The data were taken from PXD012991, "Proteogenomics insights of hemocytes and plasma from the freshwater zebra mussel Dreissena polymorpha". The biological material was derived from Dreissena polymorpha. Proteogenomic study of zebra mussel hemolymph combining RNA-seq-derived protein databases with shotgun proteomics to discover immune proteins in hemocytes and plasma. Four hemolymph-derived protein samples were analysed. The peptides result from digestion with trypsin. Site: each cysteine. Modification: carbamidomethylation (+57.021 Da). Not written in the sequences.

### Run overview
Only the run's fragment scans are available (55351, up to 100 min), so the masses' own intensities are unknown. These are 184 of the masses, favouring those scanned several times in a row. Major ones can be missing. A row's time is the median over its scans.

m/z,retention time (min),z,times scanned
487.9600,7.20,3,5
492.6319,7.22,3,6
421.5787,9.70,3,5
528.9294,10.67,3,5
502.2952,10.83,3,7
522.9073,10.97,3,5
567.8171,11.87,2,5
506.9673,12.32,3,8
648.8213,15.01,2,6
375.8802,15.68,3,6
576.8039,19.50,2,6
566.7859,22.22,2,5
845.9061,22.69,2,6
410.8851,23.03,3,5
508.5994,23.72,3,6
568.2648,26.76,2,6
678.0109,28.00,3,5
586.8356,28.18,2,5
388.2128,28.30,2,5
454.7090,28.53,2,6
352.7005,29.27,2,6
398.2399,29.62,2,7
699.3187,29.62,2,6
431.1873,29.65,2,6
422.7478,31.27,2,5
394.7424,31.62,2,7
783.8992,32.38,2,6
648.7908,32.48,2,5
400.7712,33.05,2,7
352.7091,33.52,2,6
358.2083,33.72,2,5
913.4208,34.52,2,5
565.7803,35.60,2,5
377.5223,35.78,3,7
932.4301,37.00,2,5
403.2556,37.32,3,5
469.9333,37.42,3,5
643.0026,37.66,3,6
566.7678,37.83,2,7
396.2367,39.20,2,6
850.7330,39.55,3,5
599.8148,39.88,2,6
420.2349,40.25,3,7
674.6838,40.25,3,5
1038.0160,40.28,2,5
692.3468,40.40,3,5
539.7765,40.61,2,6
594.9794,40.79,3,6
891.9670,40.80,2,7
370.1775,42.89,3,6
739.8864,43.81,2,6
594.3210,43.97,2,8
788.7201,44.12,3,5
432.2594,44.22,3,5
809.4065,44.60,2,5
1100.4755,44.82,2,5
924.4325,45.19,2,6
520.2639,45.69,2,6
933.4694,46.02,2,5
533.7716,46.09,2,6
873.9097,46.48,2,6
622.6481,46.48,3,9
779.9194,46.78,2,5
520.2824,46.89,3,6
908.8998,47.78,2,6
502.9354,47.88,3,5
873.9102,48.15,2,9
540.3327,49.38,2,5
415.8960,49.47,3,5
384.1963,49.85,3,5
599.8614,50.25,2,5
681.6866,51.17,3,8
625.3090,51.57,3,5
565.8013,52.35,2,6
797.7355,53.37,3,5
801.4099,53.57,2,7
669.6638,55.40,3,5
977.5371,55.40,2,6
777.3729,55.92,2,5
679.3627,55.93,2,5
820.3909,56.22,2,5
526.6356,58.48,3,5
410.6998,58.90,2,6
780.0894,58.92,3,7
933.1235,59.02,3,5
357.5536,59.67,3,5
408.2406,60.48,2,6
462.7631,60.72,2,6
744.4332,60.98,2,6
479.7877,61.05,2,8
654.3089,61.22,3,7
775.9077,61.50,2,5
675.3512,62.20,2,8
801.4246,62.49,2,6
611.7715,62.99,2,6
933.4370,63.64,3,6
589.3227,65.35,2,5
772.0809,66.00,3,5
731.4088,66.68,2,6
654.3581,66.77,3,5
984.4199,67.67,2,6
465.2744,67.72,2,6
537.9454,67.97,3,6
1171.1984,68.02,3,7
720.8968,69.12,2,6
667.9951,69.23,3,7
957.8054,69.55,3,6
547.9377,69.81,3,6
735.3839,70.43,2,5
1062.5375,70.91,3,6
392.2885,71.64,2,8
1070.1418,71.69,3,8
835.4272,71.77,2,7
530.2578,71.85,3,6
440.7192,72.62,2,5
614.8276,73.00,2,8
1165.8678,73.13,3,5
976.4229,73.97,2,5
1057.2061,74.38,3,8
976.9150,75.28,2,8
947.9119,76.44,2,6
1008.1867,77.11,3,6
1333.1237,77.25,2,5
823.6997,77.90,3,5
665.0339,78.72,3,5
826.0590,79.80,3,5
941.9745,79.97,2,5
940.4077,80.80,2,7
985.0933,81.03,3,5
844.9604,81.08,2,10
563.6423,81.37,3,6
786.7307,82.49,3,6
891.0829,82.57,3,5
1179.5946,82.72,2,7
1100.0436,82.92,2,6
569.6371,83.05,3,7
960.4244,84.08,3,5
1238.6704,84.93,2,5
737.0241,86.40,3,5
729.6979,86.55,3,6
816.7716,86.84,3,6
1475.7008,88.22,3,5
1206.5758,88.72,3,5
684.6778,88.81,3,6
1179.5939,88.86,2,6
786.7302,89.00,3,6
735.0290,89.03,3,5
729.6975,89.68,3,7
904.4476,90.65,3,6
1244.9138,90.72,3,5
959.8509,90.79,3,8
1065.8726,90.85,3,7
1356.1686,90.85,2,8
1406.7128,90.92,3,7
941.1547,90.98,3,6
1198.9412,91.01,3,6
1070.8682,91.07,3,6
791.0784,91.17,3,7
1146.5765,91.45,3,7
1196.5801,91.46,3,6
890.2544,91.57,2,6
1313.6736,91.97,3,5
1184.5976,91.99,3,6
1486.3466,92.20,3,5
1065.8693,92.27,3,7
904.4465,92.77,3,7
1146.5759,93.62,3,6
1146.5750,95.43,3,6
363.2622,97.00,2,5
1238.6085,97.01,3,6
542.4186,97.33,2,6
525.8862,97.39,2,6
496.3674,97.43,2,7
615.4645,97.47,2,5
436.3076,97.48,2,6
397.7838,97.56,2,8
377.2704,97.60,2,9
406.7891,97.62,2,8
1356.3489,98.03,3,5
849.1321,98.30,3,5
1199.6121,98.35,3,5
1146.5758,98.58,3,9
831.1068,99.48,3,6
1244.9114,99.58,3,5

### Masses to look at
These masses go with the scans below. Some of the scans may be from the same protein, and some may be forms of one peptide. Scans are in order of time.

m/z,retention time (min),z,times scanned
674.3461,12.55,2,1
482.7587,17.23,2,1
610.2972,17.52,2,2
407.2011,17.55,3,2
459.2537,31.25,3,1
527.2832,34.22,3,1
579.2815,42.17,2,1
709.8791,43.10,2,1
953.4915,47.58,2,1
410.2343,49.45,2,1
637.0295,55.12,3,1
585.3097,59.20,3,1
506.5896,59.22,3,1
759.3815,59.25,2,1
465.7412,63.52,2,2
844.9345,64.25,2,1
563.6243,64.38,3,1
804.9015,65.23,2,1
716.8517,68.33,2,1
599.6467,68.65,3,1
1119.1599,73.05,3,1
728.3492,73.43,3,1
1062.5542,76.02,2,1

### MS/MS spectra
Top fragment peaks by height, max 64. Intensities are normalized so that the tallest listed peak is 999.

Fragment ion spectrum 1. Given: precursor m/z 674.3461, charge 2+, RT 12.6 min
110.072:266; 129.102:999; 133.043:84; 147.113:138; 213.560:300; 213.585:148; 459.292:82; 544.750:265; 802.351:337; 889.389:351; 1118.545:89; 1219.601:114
Ion assignments:
* 110.072 = imm H
* 129.102 = y1-H2O
* 133.043 = imm C(cam)
* 147.113 = y1
* 459.292 = y4
* 544.750 = b9²⁺
* 889.389 = b7
* 1118.545 = y9
* 1219.601 = y10
Match: KTCYAQHAQIK
Confidence: 0.99
Other contenders: n/a
From: Small ribosomal subunit protein eS1 (DPMN_115966, A0A9D4KNV9)

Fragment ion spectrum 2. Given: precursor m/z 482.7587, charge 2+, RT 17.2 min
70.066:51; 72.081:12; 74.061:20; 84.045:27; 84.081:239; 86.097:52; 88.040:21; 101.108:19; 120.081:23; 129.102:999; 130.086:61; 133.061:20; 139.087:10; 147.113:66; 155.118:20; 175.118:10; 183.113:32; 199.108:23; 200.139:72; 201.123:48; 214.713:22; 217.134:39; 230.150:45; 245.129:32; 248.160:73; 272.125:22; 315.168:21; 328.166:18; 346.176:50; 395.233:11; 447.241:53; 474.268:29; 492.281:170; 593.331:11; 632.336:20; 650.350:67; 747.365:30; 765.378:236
Ion assignments: -
Match: no confident match

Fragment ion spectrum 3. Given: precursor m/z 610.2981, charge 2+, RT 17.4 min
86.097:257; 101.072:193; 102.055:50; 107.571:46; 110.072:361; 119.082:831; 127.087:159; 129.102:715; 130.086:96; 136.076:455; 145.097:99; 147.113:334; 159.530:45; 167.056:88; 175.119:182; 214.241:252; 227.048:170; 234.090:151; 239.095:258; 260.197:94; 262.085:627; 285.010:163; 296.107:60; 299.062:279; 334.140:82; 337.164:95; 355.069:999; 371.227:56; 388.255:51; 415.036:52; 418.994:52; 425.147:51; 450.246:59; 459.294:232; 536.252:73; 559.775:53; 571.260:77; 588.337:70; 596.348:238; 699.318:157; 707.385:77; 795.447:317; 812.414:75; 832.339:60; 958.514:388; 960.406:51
Ion assignments:
* 86.097 = imm L/I
* 101.072 = imm Q
* 110.072 = imm H
* 129.102 = y1-H2O
* 130.086 = y1-NH3
* 136.076 = imm Y
* 147.113 = y1
* 234.090 = a2
* 260.197 = y2
* 262.085 = b2
* 337.164 = internal-AQH
* 371.227 = y3-NH3
* 388.255 = y3
* 425.147 = b3
* 450.246 = internal-HAQI
* 459.294 = y4
* 559.775 = y9²⁺
* 596.348 = y5
* 707.385 = y6-NH3
* 795.447 = y7
* 832.339 = b7
* 958.514 = y8
* 960.406 = b8
Match: TCYAQHAQIK
Confidence: 0.99
Other contenders: n/a
From: Small ribosomal subunit protein eS1 (DPMN_115966, A0A9D4KNV9)

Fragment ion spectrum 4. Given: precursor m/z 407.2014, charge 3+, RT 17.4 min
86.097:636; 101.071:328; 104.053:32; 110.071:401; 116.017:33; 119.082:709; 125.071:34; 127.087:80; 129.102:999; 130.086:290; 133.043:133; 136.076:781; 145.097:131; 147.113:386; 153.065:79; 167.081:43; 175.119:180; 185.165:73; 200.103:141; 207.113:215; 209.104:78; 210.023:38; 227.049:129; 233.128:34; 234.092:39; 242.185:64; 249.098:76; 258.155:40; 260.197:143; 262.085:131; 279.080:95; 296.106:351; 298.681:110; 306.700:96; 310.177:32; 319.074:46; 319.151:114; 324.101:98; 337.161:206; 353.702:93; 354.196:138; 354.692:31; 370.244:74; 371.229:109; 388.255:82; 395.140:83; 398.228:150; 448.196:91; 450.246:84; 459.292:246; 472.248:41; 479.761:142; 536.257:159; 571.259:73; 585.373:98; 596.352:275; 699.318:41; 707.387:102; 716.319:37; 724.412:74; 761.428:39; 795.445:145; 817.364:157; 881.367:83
Same neutral mass as scan 3, in a different charge state and at about the same time. Recurring here: that scan's b2, y1, y2, y3, y4, y5 and y7.
Ion assignments:
* 86.097 = imm L/I
* 101.071 = imm Q
* 110.071 = imm H
* 129.102 = y1-H2O
* 130.086 = y1-NH3
* 133.043 = imm C(cam)
* 136.076 = imm Y
* 147.113 = y1
* 200.103 = internal-AQ
* 209.104 = internal-HA
* 234.092 = a2
* 242.185 = y2-H2O
* 260.197 = y2
* 262.085 = b2
* 296.106 = internal-CY-CO
* 298.681 = y5²⁺
* 324.101 = internal-CY
* 337.161 = internal-AQH
* 354.196 = y6-NH3²⁺
* 370.244 = y3-H2O
* 371.229 = y3-NH3
* 388.255 = y3
* 395.140 = internal-CYA
* 398.228 = y7²⁺
* 450.246 = internal-HAQI
* 459.292 = y4
* 479.761 = y8²⁺
* 596.352 = y5
* 707.387 = y6-NH3
* 724.412 = y6
* 795.445 = y7
Match: TCYAQHAQIK
Confidence: 0.99
Other contenders: n/a
From: Small ribosomal subunit protein eS1 (DPMN_115966, A0A9D4KNV9)

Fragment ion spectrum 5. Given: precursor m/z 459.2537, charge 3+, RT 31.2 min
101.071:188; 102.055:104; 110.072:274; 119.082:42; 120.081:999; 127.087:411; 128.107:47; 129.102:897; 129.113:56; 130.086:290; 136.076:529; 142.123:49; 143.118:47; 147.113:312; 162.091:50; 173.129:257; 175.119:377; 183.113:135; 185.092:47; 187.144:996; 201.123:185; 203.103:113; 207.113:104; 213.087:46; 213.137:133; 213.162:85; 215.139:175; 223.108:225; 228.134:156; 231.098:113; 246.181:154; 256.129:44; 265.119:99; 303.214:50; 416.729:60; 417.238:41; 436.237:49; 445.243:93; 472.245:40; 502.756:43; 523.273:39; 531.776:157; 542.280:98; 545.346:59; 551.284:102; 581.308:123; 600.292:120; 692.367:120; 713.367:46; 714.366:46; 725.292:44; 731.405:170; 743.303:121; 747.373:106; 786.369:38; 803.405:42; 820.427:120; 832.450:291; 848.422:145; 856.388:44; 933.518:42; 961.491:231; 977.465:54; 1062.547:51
Ion assignments:
* 102.055 = imm E
* 129.113 = imm R
* 175.119 = y1
* 187.144 = a2
* 215.139 = b2
* 416.729 = y7²⁺
* 417.238 = y3
* 472.245 = y8-H2O²⁺
* 531.776 = y9²⁺
* 545.346 = y4
* 581.308 = y10²⁺
* 714.366 = y6-NH3
* 731.405 = y6
* 832.450 = y7
* 961.491 = y8
* 1062.547 = y9
Match: TIVTETGEKIER
Confidence: 0.99
Other contenders: n/a
From: Small ribosomal subunit protein eS1 (DPMN_115966, A0A9D4KNV9)

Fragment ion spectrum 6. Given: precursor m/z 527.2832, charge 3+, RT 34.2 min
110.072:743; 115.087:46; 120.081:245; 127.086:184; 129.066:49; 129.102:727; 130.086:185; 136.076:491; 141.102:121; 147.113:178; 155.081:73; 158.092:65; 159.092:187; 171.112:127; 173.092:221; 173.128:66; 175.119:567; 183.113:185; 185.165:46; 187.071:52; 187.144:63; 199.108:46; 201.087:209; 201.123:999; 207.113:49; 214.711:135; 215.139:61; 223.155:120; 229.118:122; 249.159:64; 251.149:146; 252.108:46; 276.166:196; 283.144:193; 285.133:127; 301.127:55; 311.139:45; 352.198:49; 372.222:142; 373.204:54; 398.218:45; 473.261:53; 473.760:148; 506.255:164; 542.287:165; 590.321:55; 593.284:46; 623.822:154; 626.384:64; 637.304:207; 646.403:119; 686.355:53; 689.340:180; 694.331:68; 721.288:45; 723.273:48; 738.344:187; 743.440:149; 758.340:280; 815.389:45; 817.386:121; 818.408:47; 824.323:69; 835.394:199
Ion assignments:
* 158.092 = y1-NH3
* 175.119 = y1
* 276.166 = y2
* 506.255 = y4
* 626.384 = b6-H2O
* 637.304 = y5
* 738.344 = y6
* 817.386 = y7-H2O
* 835.394 = y7
Match: KTTIVTTPTMTETR
Confidence: 0.90
Other contenders: n/a
From: Chromo domain-containing protein (DPMN_174104, A0A9D4IIA1)

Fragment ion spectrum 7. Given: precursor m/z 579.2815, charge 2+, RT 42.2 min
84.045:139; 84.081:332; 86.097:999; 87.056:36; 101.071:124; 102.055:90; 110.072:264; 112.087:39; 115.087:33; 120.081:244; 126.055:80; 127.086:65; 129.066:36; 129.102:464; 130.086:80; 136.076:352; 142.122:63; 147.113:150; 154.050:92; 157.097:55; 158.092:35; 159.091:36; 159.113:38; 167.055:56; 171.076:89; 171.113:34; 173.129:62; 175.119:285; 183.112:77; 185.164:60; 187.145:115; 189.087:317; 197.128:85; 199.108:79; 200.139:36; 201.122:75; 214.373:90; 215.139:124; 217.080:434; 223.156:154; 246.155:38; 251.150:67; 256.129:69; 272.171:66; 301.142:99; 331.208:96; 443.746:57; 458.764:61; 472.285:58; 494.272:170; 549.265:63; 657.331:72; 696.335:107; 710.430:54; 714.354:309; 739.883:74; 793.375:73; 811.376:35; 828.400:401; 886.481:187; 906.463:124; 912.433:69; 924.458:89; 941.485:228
Ion assignments:
* 84.045 = imm E-H2O
* 86.097 = imm L/I
* 87.056 = imm N
* 102.055 = imm E
* 112.087 = imm R-NH3
* 129.102 = internal-GV-CO
* 136.076 = imm Y
* 157.097 = internal-GV
* 158.092 = y1-NH3
* 175.119 = y1
* 189.087 = a2
* 217.080 = b2
* 331.208 = y3
* 494.272 = y4
* 657.331 = y5
* 714.354 = y6
* 811.376 = y7-NH3
* 828.400 = y7
* 924.458 = y8-NH3
* 941.485 = y8
Match: SELNGYYGVR
Confidence: 0.99
Other contenders: n/a
From: Ig-like domain-containing protein (DPMN_069612, A0A9D3Z4N6)

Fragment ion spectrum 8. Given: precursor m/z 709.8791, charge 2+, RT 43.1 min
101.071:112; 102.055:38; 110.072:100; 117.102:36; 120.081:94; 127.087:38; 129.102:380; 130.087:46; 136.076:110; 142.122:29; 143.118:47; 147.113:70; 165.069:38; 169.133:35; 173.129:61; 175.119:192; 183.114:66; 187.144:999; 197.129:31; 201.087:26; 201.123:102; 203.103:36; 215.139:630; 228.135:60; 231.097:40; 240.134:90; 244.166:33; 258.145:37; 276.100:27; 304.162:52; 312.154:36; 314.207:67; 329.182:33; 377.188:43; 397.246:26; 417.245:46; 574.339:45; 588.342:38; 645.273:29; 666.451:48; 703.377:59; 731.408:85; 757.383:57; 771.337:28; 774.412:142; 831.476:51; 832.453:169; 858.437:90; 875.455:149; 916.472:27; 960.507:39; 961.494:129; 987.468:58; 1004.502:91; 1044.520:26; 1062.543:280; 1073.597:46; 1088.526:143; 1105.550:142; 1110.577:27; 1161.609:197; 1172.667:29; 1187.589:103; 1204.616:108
Relative to scan 5, the neutral mass is about 43.00 Da heavier. Recurring here: that scan's b2, y1 and y3. Shifted by that mass: scan 5's y4 to 588.342, y6 to 774.412, y7 to 875.455, y8 to 1004.502, y9 to 1105.550.
Ion assignments:
* 102.055 = imm E
* 173.129 = internal-VT-CO
* 175.119 = y1
* 183.114 = internal-VT-H2O
* 187.144 = a2
* 197.129 = b2-H2O
* 201.123 = internal-VT
* 203.103 = internal-TE-CO
* 215.139 = b2
* 231.097 = internal-TE
* 304.162 = y2
* 314.207 = b3
* 397.246 = b4-H2O
* 417.245 = y3
* 588.342 = y4
* 757.383 = y6-NH3
* 774.412 = y6
* 858.437 = y7-NH3
* 875.455 = y7
* 987.468 = y8-NH3
* 1004.502 = y8
* 1088.526 = y9-NH3
* 1105.550 = y9
* 1187.589 = y10-NH3
* 1204.616 = y10
Match: TIVTETGEK(carb)IER
Confidence: 0.90
Other contenders: n/a
From: Small ribosomal subunit protein eS1 (DPMN_115966, A0A9D4KNV9)

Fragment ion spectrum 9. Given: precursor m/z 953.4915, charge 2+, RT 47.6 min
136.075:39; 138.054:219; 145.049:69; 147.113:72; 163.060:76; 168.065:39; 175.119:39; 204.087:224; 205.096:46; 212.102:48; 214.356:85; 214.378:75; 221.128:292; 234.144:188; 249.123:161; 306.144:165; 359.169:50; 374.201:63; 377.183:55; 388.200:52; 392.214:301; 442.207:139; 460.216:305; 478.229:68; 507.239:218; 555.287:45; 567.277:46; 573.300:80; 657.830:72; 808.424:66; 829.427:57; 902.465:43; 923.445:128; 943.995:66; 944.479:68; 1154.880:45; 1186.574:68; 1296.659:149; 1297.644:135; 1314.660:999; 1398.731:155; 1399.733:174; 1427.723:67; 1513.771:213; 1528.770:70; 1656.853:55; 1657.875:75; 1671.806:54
Ion assignments:
* 147.113 = y1
* 205.096 = internal-FG
* 221.128 = a2
* 234.144 = y2
* 249.123 = b2
* 306.144 = b3
* 359.169 = b4-H2O
* 374.201 = y4-H2O
* 377.183 = b4
* 392.214 = y4
* 460.216 = b5-H2O
* 478.229 = b5
* 507.239 = y5
* 573.300 = b6-H2O
* 657.830 = y12²⁺
* 902.465 = y17²⁺
* 943.995 = precursor-H2O²⁺
* 944.479 = precursor-NH3²⁺
* 1296.659 = y12-H2O
* 1297.644 = y12-NH3
* 1314.660 = y12
* 1398.731 = b13
* 1399.733 = b13 M+1
* 1513.771 = b14
* 1656.853 = y16
Match: TFGATIPQRPTLDDGTSK with an M+1 precursor
Confidence: 0.99
Other contenders: n/a
From: Aldehyde dehydrogenase domain-containing protein (DPMN_053372, A0A9D4HNS4)

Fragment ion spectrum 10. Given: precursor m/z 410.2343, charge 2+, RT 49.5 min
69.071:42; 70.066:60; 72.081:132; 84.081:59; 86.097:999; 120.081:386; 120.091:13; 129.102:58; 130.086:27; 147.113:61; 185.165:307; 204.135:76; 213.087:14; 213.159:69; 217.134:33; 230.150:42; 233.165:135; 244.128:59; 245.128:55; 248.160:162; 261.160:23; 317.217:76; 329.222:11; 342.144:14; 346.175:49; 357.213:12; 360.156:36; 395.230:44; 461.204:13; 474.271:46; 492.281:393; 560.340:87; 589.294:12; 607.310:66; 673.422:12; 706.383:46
Ion assignments:
* 70.066 = imm P
* 72.081 = imm V
* 84.081 = imm K-NH3
* 86.097 = imm L/I
* 120.081 = imm F
* 129.102 = y1-H2O
* 130.086 = y1-NH3
* 147.113 = y1
* 185.165 = a2
* 213.087 = internal-DP
* 213.159 = b2
* 217.134 = internal-PF-CO
* 230.150 = y2-H2O
* 245.128 = internal-PF
* 248.160 = y2
* 346.175 = internal-PFT
* 360.156 = internal-DPF
* 395.230 = y3
* 461.204 = internal-DPFT
* 474.271 = y4-H2O
* 492.281 = y4
* 589.294 = y5-H2O
* 607.310 = y5
* 706.383 = y6
Match: IVDPFTK
Confidence: 0.99
Other contenders: n/a
From: Small ribosomal subunit protein eS1 (DPMN_115966, A0A9D4KNV9)

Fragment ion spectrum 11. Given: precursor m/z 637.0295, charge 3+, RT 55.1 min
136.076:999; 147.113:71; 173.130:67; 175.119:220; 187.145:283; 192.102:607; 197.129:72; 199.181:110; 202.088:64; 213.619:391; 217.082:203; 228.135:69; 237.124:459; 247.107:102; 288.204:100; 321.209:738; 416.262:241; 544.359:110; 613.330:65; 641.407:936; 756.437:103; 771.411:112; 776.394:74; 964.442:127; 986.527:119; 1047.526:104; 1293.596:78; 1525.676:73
Ion assignments: -
Match: no peptide assigned

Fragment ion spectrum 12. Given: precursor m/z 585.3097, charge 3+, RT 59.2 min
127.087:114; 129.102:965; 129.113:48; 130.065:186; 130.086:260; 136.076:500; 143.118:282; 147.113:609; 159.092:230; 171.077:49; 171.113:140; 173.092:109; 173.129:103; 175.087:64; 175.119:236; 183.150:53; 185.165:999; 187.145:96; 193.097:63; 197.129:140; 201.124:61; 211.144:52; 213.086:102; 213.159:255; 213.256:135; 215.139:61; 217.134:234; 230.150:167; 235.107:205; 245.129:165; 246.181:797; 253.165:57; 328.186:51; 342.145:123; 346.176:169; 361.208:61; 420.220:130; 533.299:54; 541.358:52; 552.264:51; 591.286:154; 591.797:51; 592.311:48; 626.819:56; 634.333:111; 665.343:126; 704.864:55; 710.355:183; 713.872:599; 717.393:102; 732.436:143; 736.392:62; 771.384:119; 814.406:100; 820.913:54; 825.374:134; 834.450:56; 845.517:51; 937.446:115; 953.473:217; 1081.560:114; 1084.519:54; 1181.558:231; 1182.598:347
Ion assignments:
* 129.102 = y1-H2O
* 130.086 = y1-NH3
* 136.076 = imm Y
* 147.113 = y1
* 159.092 = imm W
* 185.165 = a2
* 213.086 = internal-DP
* 213.159 = b2
* 217.134 = internal-PF-CO
* 230.150 = internal-TK
* 245.129 = internal-PF
* 246.181 = y2
* 328.186 = b3
* 346.176 = internal-PFT
* 361.208 = y3
* 665.343 = y10²⁺
* 704.864 = y11-H2O²⁺
* 710.355 = y5
* 713.872 = y11²⁺
* 717.393 = internal-PFTKKD
* 771.384 = y12²⁺
* 820.913 = y13²⁺
* 825.374 = y6
* 953.473 = y7
* 1081.560 = y8
Match: IVDPFTKKDWYDVK
Confidence: 0.99
Other contenders: n/a
From: Small ribosomal subunit protein eS1 (DPMN_115966, A0A9D4KNV9)

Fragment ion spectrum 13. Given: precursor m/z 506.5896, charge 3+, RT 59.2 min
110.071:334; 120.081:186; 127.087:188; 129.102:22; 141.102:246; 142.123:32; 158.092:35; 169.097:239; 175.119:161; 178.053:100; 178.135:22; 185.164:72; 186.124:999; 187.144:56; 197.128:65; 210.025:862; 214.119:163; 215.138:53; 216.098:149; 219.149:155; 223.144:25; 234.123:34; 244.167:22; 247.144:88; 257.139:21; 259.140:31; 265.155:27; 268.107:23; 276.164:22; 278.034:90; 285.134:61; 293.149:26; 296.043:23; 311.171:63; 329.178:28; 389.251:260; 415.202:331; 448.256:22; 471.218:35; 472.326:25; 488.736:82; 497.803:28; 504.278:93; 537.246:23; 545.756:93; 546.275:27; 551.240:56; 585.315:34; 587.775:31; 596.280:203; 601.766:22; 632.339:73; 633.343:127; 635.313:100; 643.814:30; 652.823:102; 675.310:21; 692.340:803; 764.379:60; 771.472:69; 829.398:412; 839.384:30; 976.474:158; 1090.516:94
Ion assignments:
* 110.071 = imm H
* 120.081 = imm F
* 158.092 = y1-NH3
* 175.119 = y1
* 186.124 = a2
* 187.144 = internal-LT-CO
* 197.128 = internal-LT-H2O
* 214.119 = b2
* 215.138 = internal-LT
* 216.098 = internal-TN
* 257.139 = internal-FH-CO
* 259.140 = y2-NH3
* 276.164 = y2
* 285.134 = internal-FH
* 389.251 = y3
* 415.202 = y7²⁺
* 488.736 = y8²⁺
* 504.278 = y4
* 537.246 = y9-NH3²⁺
* 545.756 = y9²⁺
* 587.775 = y10-NH3²⁺
* 596.280 = y10²⁺
* 635.313 = y5
* 643.814 = y11-H2O²⁺
* 652.823 = y11²⁺
* 675.310 = y6-NH3
* 692.340 = y6
* 829.398 = y7
* 976.474 = y8
* 1090.516 = y9
Match: NVLTNFHGMDLTR
Confidence: 0.99
Other contenders: n/a
From: Small ribosomal subunit protein eS1 (DPMN_115966, A0A9D4KNV9)

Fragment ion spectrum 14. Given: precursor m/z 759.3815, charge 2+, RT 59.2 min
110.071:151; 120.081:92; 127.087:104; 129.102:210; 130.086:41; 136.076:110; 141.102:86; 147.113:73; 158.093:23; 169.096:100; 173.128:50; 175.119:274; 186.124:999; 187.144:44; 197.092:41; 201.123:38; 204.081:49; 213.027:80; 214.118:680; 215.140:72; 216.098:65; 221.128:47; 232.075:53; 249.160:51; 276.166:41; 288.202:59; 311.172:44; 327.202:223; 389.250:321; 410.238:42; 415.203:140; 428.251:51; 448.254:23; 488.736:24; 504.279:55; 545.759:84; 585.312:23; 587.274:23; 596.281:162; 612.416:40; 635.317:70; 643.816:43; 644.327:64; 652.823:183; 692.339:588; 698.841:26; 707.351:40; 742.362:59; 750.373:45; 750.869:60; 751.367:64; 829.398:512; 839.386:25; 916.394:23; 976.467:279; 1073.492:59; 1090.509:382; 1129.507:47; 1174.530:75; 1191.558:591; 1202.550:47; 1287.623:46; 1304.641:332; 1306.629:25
The same neutral mass as scan 13, at another charge and at about the same time. Shared peaks include scan 13's y7, y7²⁺, y8, y8²⁺, y9, y9²⁺, y10²⁺ and y11²⁺.
Ion assignments:
* 110.071 = imm H
* 120.081 = imm F
* 158.093 = y1-NH3
* 175.119 = y1
* 186.124 = a2
* 187.144 = internal-LT-CO
* 197.092 = b2-NH3
* 214.118 = b2
* 215.140 = internal-LT
* 216.098 = internal-TN
* 276.166 = y2
* 327.202 = b3
* 389.250 = y3
* 410.238 = b4-H2O
* 415.203 = y7²⁺
* 428.251 = b4
* 488.736 = y8²⁺
* 504.279 = y4
* 545.759 = y9²⁺
* 587.274 = y10-H2O²⁺
* 596.281 = y10²⁺
* 635.317 = y5
* 643.816 = y11-H2O²⁺
* 652.823 = y11²⁺
* 692.339 = y6
* 750.373 = precursor-H2O²⁺
* 750.869 = precursor-NH3²⁺
* 751.367 = precursor-NH3²⁺ M+1
* 829.398 = y7
* 976.467 = y8
* 1073.492 = y9-NH3
* 1090.509 = y9
* 1129.507 = b10
* 1174.530 = y10-NH3
* 1191.558 = y10
* 1287.623 = y11-NH3
* 1304.641 = y11
Match: NVLTNFHGMDLTR
Confidence: 0.99
Other contenders: n/a
From: Small ribosomal subunit protein eS1 (DPMN_115966, A0A9D4KNV9)

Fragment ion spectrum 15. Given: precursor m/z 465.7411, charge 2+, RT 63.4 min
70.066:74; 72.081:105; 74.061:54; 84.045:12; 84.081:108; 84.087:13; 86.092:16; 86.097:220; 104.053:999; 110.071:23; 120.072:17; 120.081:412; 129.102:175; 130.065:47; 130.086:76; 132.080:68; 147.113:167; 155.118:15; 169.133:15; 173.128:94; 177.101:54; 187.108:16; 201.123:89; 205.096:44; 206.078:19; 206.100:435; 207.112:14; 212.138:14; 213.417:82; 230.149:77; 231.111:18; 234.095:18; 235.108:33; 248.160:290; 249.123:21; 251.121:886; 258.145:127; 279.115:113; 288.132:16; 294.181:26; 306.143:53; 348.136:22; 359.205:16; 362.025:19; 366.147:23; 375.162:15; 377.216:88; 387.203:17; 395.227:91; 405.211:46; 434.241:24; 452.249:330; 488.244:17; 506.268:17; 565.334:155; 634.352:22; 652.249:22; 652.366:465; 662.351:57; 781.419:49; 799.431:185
Ion assignments:
* 74.061 = imm T
* 84.081 = imm K-NH3
* 86.097 = imm L/I
* 104.053 = imm M
* 120.081 = imm F
* 129.102 = y1-H2O
* 130.086 = y1-NH3
* 147.113 = y1
* 173.128 = internal-SI-CO
* 177.101 = internal-GF-CO
* 201.123 = internal-SI
* 205.096 = internal-GF
* 207.112 = internal-FS-CO
* 230.149 = y2-H2O
* 231.111 = internal-FT-H2O
* 235.108 = internal-FS
* 248.160 = y2
* 249.123 = internal-FT
* 251.121 = a2
* 258.145 = internal-SIG
* 279.115 = b2
* 288.132 = internal-GFT-H2O
* 306.143 = internal-GFT
* 348.136 = b3-H2O
* 366.147 = b3
* 377.216 = y3-H2O
* 395.227 = y3
* 405.211 = internal-FSIG
* 434.241 = y4-H2O
* 452.249 = y4
* 565.334 = y5
* 634.352 = y6-H2O
* 652.366 = y6
* 781.419 = y7-H2O
* 799.431 = y7
Match: MFSIGFTK
Confidence: 0.99
Other contenders: n/a
From: Small ribosomal subunit protein eS1 (DPMN_115966, A0A9D4KNV9)

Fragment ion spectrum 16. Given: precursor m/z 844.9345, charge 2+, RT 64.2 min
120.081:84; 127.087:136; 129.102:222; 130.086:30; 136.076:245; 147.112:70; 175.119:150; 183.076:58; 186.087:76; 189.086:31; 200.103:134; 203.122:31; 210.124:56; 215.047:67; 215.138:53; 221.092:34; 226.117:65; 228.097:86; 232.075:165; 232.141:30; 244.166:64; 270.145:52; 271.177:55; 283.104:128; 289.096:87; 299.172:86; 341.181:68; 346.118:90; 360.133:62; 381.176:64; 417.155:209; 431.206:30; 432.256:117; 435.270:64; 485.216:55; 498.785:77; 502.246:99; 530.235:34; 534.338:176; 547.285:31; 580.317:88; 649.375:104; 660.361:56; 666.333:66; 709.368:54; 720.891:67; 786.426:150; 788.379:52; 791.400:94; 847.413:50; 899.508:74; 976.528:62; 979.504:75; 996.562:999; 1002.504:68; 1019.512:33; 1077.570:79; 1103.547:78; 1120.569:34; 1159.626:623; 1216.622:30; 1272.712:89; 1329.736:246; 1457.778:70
Ion assignments:
* 120.081 = imm F
* 136.076 = imm Y
* 175.119 = y1
* 186.087 = internal-QG
* 232.075 = b2
* 271.177 = y2-NH3
* 289.096 = internal-CQ
* 299.172 = internal-QGI
* 346.118 = internal-CQG
* 360.133 = b3
* 417.155 = b4
* 435.270 = y3
* 498.785 = y8²⁺
* 502.246 = a5
* 530.235 = b5
* 534.338 = y4
* 580.317 = y9²⁺
* 709.368 = internal-PLHDVF
* 720.891 = y12-NH3²⁺
* 786.426 = y6
* 899.508 = y7
* 996.562 = y8
* 1159.626 = y9
* 1272.712 = y10
* 1329.736 = y11
* 1457.778 = y12
Match: ACQGIYPLHDVFIR
Confidence: 0.99
Other contenders: n/a
From: Small ribosomal subunit protein eS1 (DPMN_115966, A0A9D4KNV9)

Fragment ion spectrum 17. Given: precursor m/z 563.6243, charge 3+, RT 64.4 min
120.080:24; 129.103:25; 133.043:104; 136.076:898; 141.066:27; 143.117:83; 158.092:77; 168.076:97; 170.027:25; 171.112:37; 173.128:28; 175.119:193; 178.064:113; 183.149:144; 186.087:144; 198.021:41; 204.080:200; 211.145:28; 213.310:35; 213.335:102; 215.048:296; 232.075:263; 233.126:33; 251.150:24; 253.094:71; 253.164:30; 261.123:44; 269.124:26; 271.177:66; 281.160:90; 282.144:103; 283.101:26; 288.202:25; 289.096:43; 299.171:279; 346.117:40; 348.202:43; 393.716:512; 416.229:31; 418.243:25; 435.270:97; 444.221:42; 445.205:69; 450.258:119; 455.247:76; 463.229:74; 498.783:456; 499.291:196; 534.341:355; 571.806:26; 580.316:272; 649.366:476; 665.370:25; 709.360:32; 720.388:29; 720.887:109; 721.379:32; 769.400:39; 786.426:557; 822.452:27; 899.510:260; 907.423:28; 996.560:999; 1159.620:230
The same neutral mass as scan 16, in a different charge state and at about the same time. Recurring here: scan 16's y3, y4, y6, y7, y8, y8²⁺, y9 and y9²⁺.
Ion assignments:
* 120.080 = imm F
* 133.043 = imm C(cam)
* 136.076 = imm Y
* 143.117 = internal-GI-CO
* 158.092 = y1-NH3
* 171.112 = internal-GI
* 175.119 = y1
* 183.149 = internal-PL-CO
* 186.087 = internal-QG
* 204.080 = a2
* 211.145 = internal-PL
* 232.075 = b2
* 233.126 = internal-YP-CO
* 251.150 = internal-LH
* 253.094 = internal-HD
* 261.123 = internal-YP
* 271.177 = y2-NH3
* 288.202 = y2
* 289.096 = internal-CQ
* 299.171 = internal-QGI
* 346.117 = internal-CQG
* 348.202 = internal-PLH
* 393.716 = y6²⁺
* 418.243 = y3-NH3
* 435.270 = y3
* 450.258 = y7²⁺
* 463.229 = internal-PLHD
* 498.783 = y8²⁺
* 534.341 = y4
* 571.806 = y9-NH3²⁺
* 580.316 = y9²⁺
* 649.366 = y5
* 665.370 = y11²⁺
* 720.388 = y12-H2O²⁺
* 720.887 = y12-NH3²⁺
* 769.400 = y6-NH3
* 786.426 = y6
* 899.510 = y7
* 996.560 = y8
* 1159.620 = y9
Match: ACQGIYPLHDVFIR
Confidence: 0.99
Other contenders: n/a
From: Small ribosomal subunit protein eS1 (DPMN_115966, A0A9D4KNV9)

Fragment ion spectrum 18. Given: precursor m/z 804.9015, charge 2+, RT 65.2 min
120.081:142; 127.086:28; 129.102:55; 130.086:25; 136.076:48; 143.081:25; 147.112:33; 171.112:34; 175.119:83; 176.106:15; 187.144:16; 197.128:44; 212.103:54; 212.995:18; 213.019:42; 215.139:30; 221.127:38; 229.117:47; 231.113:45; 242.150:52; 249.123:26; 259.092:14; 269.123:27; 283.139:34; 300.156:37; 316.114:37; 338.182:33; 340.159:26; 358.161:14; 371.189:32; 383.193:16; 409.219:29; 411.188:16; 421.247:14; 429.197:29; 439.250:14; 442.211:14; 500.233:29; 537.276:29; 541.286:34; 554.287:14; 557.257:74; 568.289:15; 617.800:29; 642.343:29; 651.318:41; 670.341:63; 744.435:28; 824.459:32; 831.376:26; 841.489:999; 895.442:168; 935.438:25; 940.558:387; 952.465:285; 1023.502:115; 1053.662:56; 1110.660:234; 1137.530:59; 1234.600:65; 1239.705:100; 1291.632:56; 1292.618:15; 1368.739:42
Ion assignments:
* 120.081 = imm F
* 136.076 = imm Y
* 171.112 = b2
* 175.119 = y1
* 269.123 = internal-GPN
* 283.139 = internal-PNA
* 338.182 = y2
* 340.159 = internal-GPNA
* 409.219 = y3
* 537.276 = y4
* 568.289 = b6-H2O
* 617.800 = y11²⁺
* 651.318 = y5
* 895.442 = y7
* 935.438 = y8-NH3
* 952.465 = y8
* 1023.502 = y9
* 1137.530 = y10
* 1234.600 = y11
* 1291.632 = y12
Match: LGFGPNAGPFNQAYR
Confidence: 0.99
Other contenders: n/a
From: Dual oxidase maturation factor 1 (DPMN_032369, A0A9D4M426)

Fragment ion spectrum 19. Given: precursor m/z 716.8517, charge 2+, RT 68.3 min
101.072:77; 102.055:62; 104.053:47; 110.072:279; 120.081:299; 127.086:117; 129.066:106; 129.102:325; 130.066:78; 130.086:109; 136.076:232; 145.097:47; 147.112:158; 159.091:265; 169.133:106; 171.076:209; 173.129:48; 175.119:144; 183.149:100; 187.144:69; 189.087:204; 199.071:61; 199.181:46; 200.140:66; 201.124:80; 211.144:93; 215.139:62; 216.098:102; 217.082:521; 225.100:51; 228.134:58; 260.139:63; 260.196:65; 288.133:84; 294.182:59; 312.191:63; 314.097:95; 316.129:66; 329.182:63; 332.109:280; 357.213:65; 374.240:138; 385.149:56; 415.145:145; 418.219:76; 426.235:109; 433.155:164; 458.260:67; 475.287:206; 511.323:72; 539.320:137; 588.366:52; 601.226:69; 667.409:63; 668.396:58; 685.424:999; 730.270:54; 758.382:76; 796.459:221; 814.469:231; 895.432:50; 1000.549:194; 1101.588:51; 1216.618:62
Ion assignments:
* 102.055 = imm E
* 129.102 = y1-H2O
* 130.086 = y1-NH3
* 147.112 = y1
* 159.091 = imm W
* 183.149 = internal-PL-CO
* 187.144 = internal-LT-CO
* 189.087 = a2
* 199.071 = b2-H2O
* 200.140 = internal-NL-CO
* 211.144 = internal-PL
* 215.139 = internal-LT
* 216.098 = internal-TN
* 217.082 = b2
* 228.134 = internal-NL
* 260.139 = internal-TW-CO
* 260.196 = y2
* 288.133 = internal-TW
* 294.182 = internal-PLT-H2O
* 312.191 = internal-PLT
* 314.097 = b3-H2O
* 316.129 = internal-WE
* 329.182 = internal-LTN
* 332.109 = b3
* 357.213 = y3-NH3
* 374.240 = y3
* 415.145 = b4-H2O
* 426.235 = internal-PLTN
* 433.155 = b4
* 458.260 = y4-NH3
* 475.287 = y4
* 539.320 = internal-PLTNL
* 588.366 = y5
* 601.226 = b5-H2O
* 667.409 = y6-H2O
* 668.396 = y6-NH3
* 685.424 = y6
* 730.270 = b6-H2O
* 796.459 = y7-H2O
* 814.469 = y7
* 1000.549 = y8
* 1101.588 = y9
* 1216.618 = y10
Match: TDDTWEPLTNLK
Confidence: 0.99
Other contenders: n/a
From: Chromo domain-containing protein (DPMN_174104, A0A9D4IIA1)

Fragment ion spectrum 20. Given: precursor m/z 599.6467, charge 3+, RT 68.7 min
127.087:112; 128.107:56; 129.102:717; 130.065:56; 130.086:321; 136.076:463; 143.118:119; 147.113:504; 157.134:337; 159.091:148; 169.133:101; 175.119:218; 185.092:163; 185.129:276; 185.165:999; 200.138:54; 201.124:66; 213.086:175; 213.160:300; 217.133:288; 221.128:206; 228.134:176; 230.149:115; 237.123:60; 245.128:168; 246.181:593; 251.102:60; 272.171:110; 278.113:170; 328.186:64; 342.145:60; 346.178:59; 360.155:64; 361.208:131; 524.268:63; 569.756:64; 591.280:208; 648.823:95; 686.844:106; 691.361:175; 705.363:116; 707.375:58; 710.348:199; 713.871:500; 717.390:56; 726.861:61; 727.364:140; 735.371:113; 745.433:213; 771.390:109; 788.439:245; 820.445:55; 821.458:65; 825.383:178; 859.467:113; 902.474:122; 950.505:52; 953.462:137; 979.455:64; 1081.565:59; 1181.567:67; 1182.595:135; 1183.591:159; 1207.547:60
Ion assignments: -
Match: no confident match

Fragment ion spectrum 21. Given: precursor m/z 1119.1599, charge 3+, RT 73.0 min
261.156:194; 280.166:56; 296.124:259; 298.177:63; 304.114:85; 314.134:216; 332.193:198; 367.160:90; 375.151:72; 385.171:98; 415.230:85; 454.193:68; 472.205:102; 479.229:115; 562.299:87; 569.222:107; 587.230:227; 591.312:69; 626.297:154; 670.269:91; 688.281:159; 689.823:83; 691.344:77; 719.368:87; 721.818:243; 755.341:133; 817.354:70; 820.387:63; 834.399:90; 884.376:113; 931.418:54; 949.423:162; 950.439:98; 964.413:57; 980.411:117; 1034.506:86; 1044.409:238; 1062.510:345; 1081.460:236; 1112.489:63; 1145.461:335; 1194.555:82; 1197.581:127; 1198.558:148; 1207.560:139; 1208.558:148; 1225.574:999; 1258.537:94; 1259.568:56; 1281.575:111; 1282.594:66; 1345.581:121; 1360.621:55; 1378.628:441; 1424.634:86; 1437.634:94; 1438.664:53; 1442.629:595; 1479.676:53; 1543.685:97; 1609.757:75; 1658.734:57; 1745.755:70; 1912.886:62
Ion assignments: -
Match: no peptide assigned
Seems to contain ions of: KSDLFQDDLYPDTASDTPSLTCEEFM(ox)AGGK/3 at m/z 1118.83, with y3 261.156, y4 332.193, y5 479.229, b5 591.312, y6 626.297, b6 719.368, y7 755.341, b7 834.399, y8 884.376, b8 949.423, y9 1044.409, b9 1062.510, y10 1145.461, b10 1225.574, y11 1258.537, y12 1345.581, y13 1442.629, y14 1543.685

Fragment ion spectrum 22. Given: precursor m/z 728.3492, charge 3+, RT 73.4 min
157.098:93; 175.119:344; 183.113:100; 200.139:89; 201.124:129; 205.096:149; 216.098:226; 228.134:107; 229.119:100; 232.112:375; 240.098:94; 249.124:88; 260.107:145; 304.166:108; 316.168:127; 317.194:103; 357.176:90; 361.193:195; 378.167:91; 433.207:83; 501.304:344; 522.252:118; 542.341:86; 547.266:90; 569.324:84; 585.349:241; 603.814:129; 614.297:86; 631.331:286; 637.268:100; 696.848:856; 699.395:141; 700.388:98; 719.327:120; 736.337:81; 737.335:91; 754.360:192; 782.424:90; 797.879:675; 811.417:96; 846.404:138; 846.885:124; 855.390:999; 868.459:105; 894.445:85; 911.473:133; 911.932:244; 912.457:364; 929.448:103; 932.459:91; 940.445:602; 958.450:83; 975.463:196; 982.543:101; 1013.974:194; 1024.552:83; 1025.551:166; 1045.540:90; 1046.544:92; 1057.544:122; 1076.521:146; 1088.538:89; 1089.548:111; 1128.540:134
Ion assignments:
* 157.098 = b2
* 175.119 = y1
* 183.113 = internal-TV-H2O
* 201.124 = internal-TV
* 205.096 = internal-FG
* 229.119 = internal-ID
* 249.124 = internal-FT
* 304.166 = b3
* 316.168 = y5²⁺
* 361.193 = b4
* 433.207 = internal-FGID
* 547.266 = y9²⁺
* 603.814 = y10²⁺
* 614.297 = y5-NH3
* 631.331 = y5
* 696.848 = y12²⁺
* 754.360 = y13²⁺
* 797.879 = y14²⁺
* 846.885 = y15-NH3²⁺
* 855.390 = y15²⁺
* 911.932 = b17²⁺
* 929.448 = y8-NH3
* 940.445 = b18²⁺
* 1013.974 = y18²⁺
* 1076.521 = y9-NH3
Match: GVFGIDSDGELFTVDNRGER
Confidence: 0.99
Other contenders: n/a
From: Uncharacterized protein (DPMN_144765, A0A9D4F8L6)

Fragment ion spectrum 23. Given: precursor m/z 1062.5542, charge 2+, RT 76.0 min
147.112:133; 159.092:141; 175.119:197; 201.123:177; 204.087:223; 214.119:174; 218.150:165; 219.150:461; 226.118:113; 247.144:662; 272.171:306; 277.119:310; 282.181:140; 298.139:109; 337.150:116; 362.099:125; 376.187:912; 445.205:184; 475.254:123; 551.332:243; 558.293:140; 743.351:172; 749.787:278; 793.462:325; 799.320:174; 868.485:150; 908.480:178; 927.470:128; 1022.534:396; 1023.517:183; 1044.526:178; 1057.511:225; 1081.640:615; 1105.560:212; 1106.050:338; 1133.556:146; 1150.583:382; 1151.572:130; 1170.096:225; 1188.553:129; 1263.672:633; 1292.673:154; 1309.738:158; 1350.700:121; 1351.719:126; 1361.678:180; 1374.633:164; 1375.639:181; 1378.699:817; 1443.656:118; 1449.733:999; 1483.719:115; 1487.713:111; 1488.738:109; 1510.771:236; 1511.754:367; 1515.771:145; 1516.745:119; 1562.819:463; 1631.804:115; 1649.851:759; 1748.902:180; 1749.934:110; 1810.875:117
Ion assignments:
* 147.112 = y1
* 201.123 = internal-SL
* 219.150 = a2
* 247.144 = b2
* 277.119 = internal-FE
* 376.187 = b3
* 475.254 = b4
* 551.332 = y4
* 793.462 = y6
* 908.480 = y7
* 1022.534 = y8
* 1133.556 = y9-NH3
* 1150.583 = y9
* 1263.672 = y10
* 1361.678 = y11-NH3
* 1378.699 = y11
* 1443.656 = b13-NH3
* 1449.733 = y12
* 1562.819 = y13
* 1649.851 = y14
* 1748.902 = y15
Match: VFEVSLADLQNDEITFRK
Confidence: 0.99
Other contenders: n/a
From: Small ribosomal subunit protein eS1 (DPMN_115966, A0A9D4KNV9)

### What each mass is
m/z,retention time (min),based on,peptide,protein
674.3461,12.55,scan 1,KTCYAQHAQIK,Small ribosomal subunit protein eS1 (A0A9D4KNV9)
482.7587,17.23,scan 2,unassigned,-
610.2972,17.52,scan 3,TCYAQHAQIK,Small ribosomal subunit protein eS1 (A0A9D4KNV9)
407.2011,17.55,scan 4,TCYAQHAQIK,Small ribosomal subunit protein eS1 (A0A9D4KNV9)
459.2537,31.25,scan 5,TIVTETGEKIER,Small ribosomal subunit protein eS1 (A0A9D4KNV9)
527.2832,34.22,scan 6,KTTIVTTPTMTETR,Chromo domain-containing protein (A0A9D4IIA1)
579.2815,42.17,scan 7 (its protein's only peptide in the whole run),SELNGYYGVR,Ig-like domain-containing protein (A0A9D3Z4N6) (rests on one peptide)
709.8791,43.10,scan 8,TIVTETGEK(carb)IER,Small ribosomal subunit protein eS1 (A0A9D4KNV9)
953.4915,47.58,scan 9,TFGATIPQRPTLDDGTSK with an M+1 precursor,Aldehyde dehydrogenase domain-containing protein (A0A9D4HNS4)
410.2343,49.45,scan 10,IVDPFTK,Small ribosomal subunit protein eS1 (A0A9D4KNV9)
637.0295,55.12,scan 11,unassigned,-
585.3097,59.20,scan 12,IVDPFTKKDWYDVK,Small ribosomal subunit protein eS1 (A0A9D4KNV9)
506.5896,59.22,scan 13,NVLTNFHGMDLTR,Small ribosomal subunit protein eS1 (A0A9D4KNV9)
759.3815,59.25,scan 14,NVLTNFHGMDLTR,Small ribosomal subunit protein eS1 (A0A9D4KNV9)
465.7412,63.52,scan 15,MFSIGFTK,Small ribosomal subunit protein eS1 (A0A9D4KNV9)
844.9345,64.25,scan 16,ACQGIYPLHDVFIR,Small ribosomal subunit protein eS1 (A0A9D4KNV9)
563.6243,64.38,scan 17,ACQGIYPLHDVFIR,Small ribosomal subunit protein eS1 (A0A9D4KNV9)
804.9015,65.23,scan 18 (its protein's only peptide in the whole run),LGFGPNAGPFNQAYR,Dual oxidase maturation factor 1 (A0A9D4M426) (rests on one peptide)
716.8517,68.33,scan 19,TDDTWEPLTNLK,Chromo domain-containing protein (A0A9D4IIA1)
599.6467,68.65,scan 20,unassigned,-
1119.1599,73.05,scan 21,unassigned,-
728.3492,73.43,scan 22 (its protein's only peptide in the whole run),GVFGIDSDGELFTVDNRGER,Uncharacterized protein (A0A9D4F8L6) (rests on one peptide)
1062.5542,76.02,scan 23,VFEVSLADLQNDEITFRK,Small ribosomal subunit protein eS1 (A0A9D4KNV9)

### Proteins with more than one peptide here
- Scans 1, 3, 4, 5, 8, 10, 12, 13, 14, 15, 16, 17 and 23: 9 peptides of Small ribosomal subunit protein eS1 (DPMN_115966, A0A9D4KNV9). These scans cover residues 21-34, 66-83, 95-107, 137-144, 152-162, 200-213 and 239-250 of its 262 residues.
- Scans 6 and 19: 2 peptides of Chromo domain-containing protein (DPMN_174104, A0A9D4IIA1). These scans cover residues 49-60 and 118-131 of its 267 residues.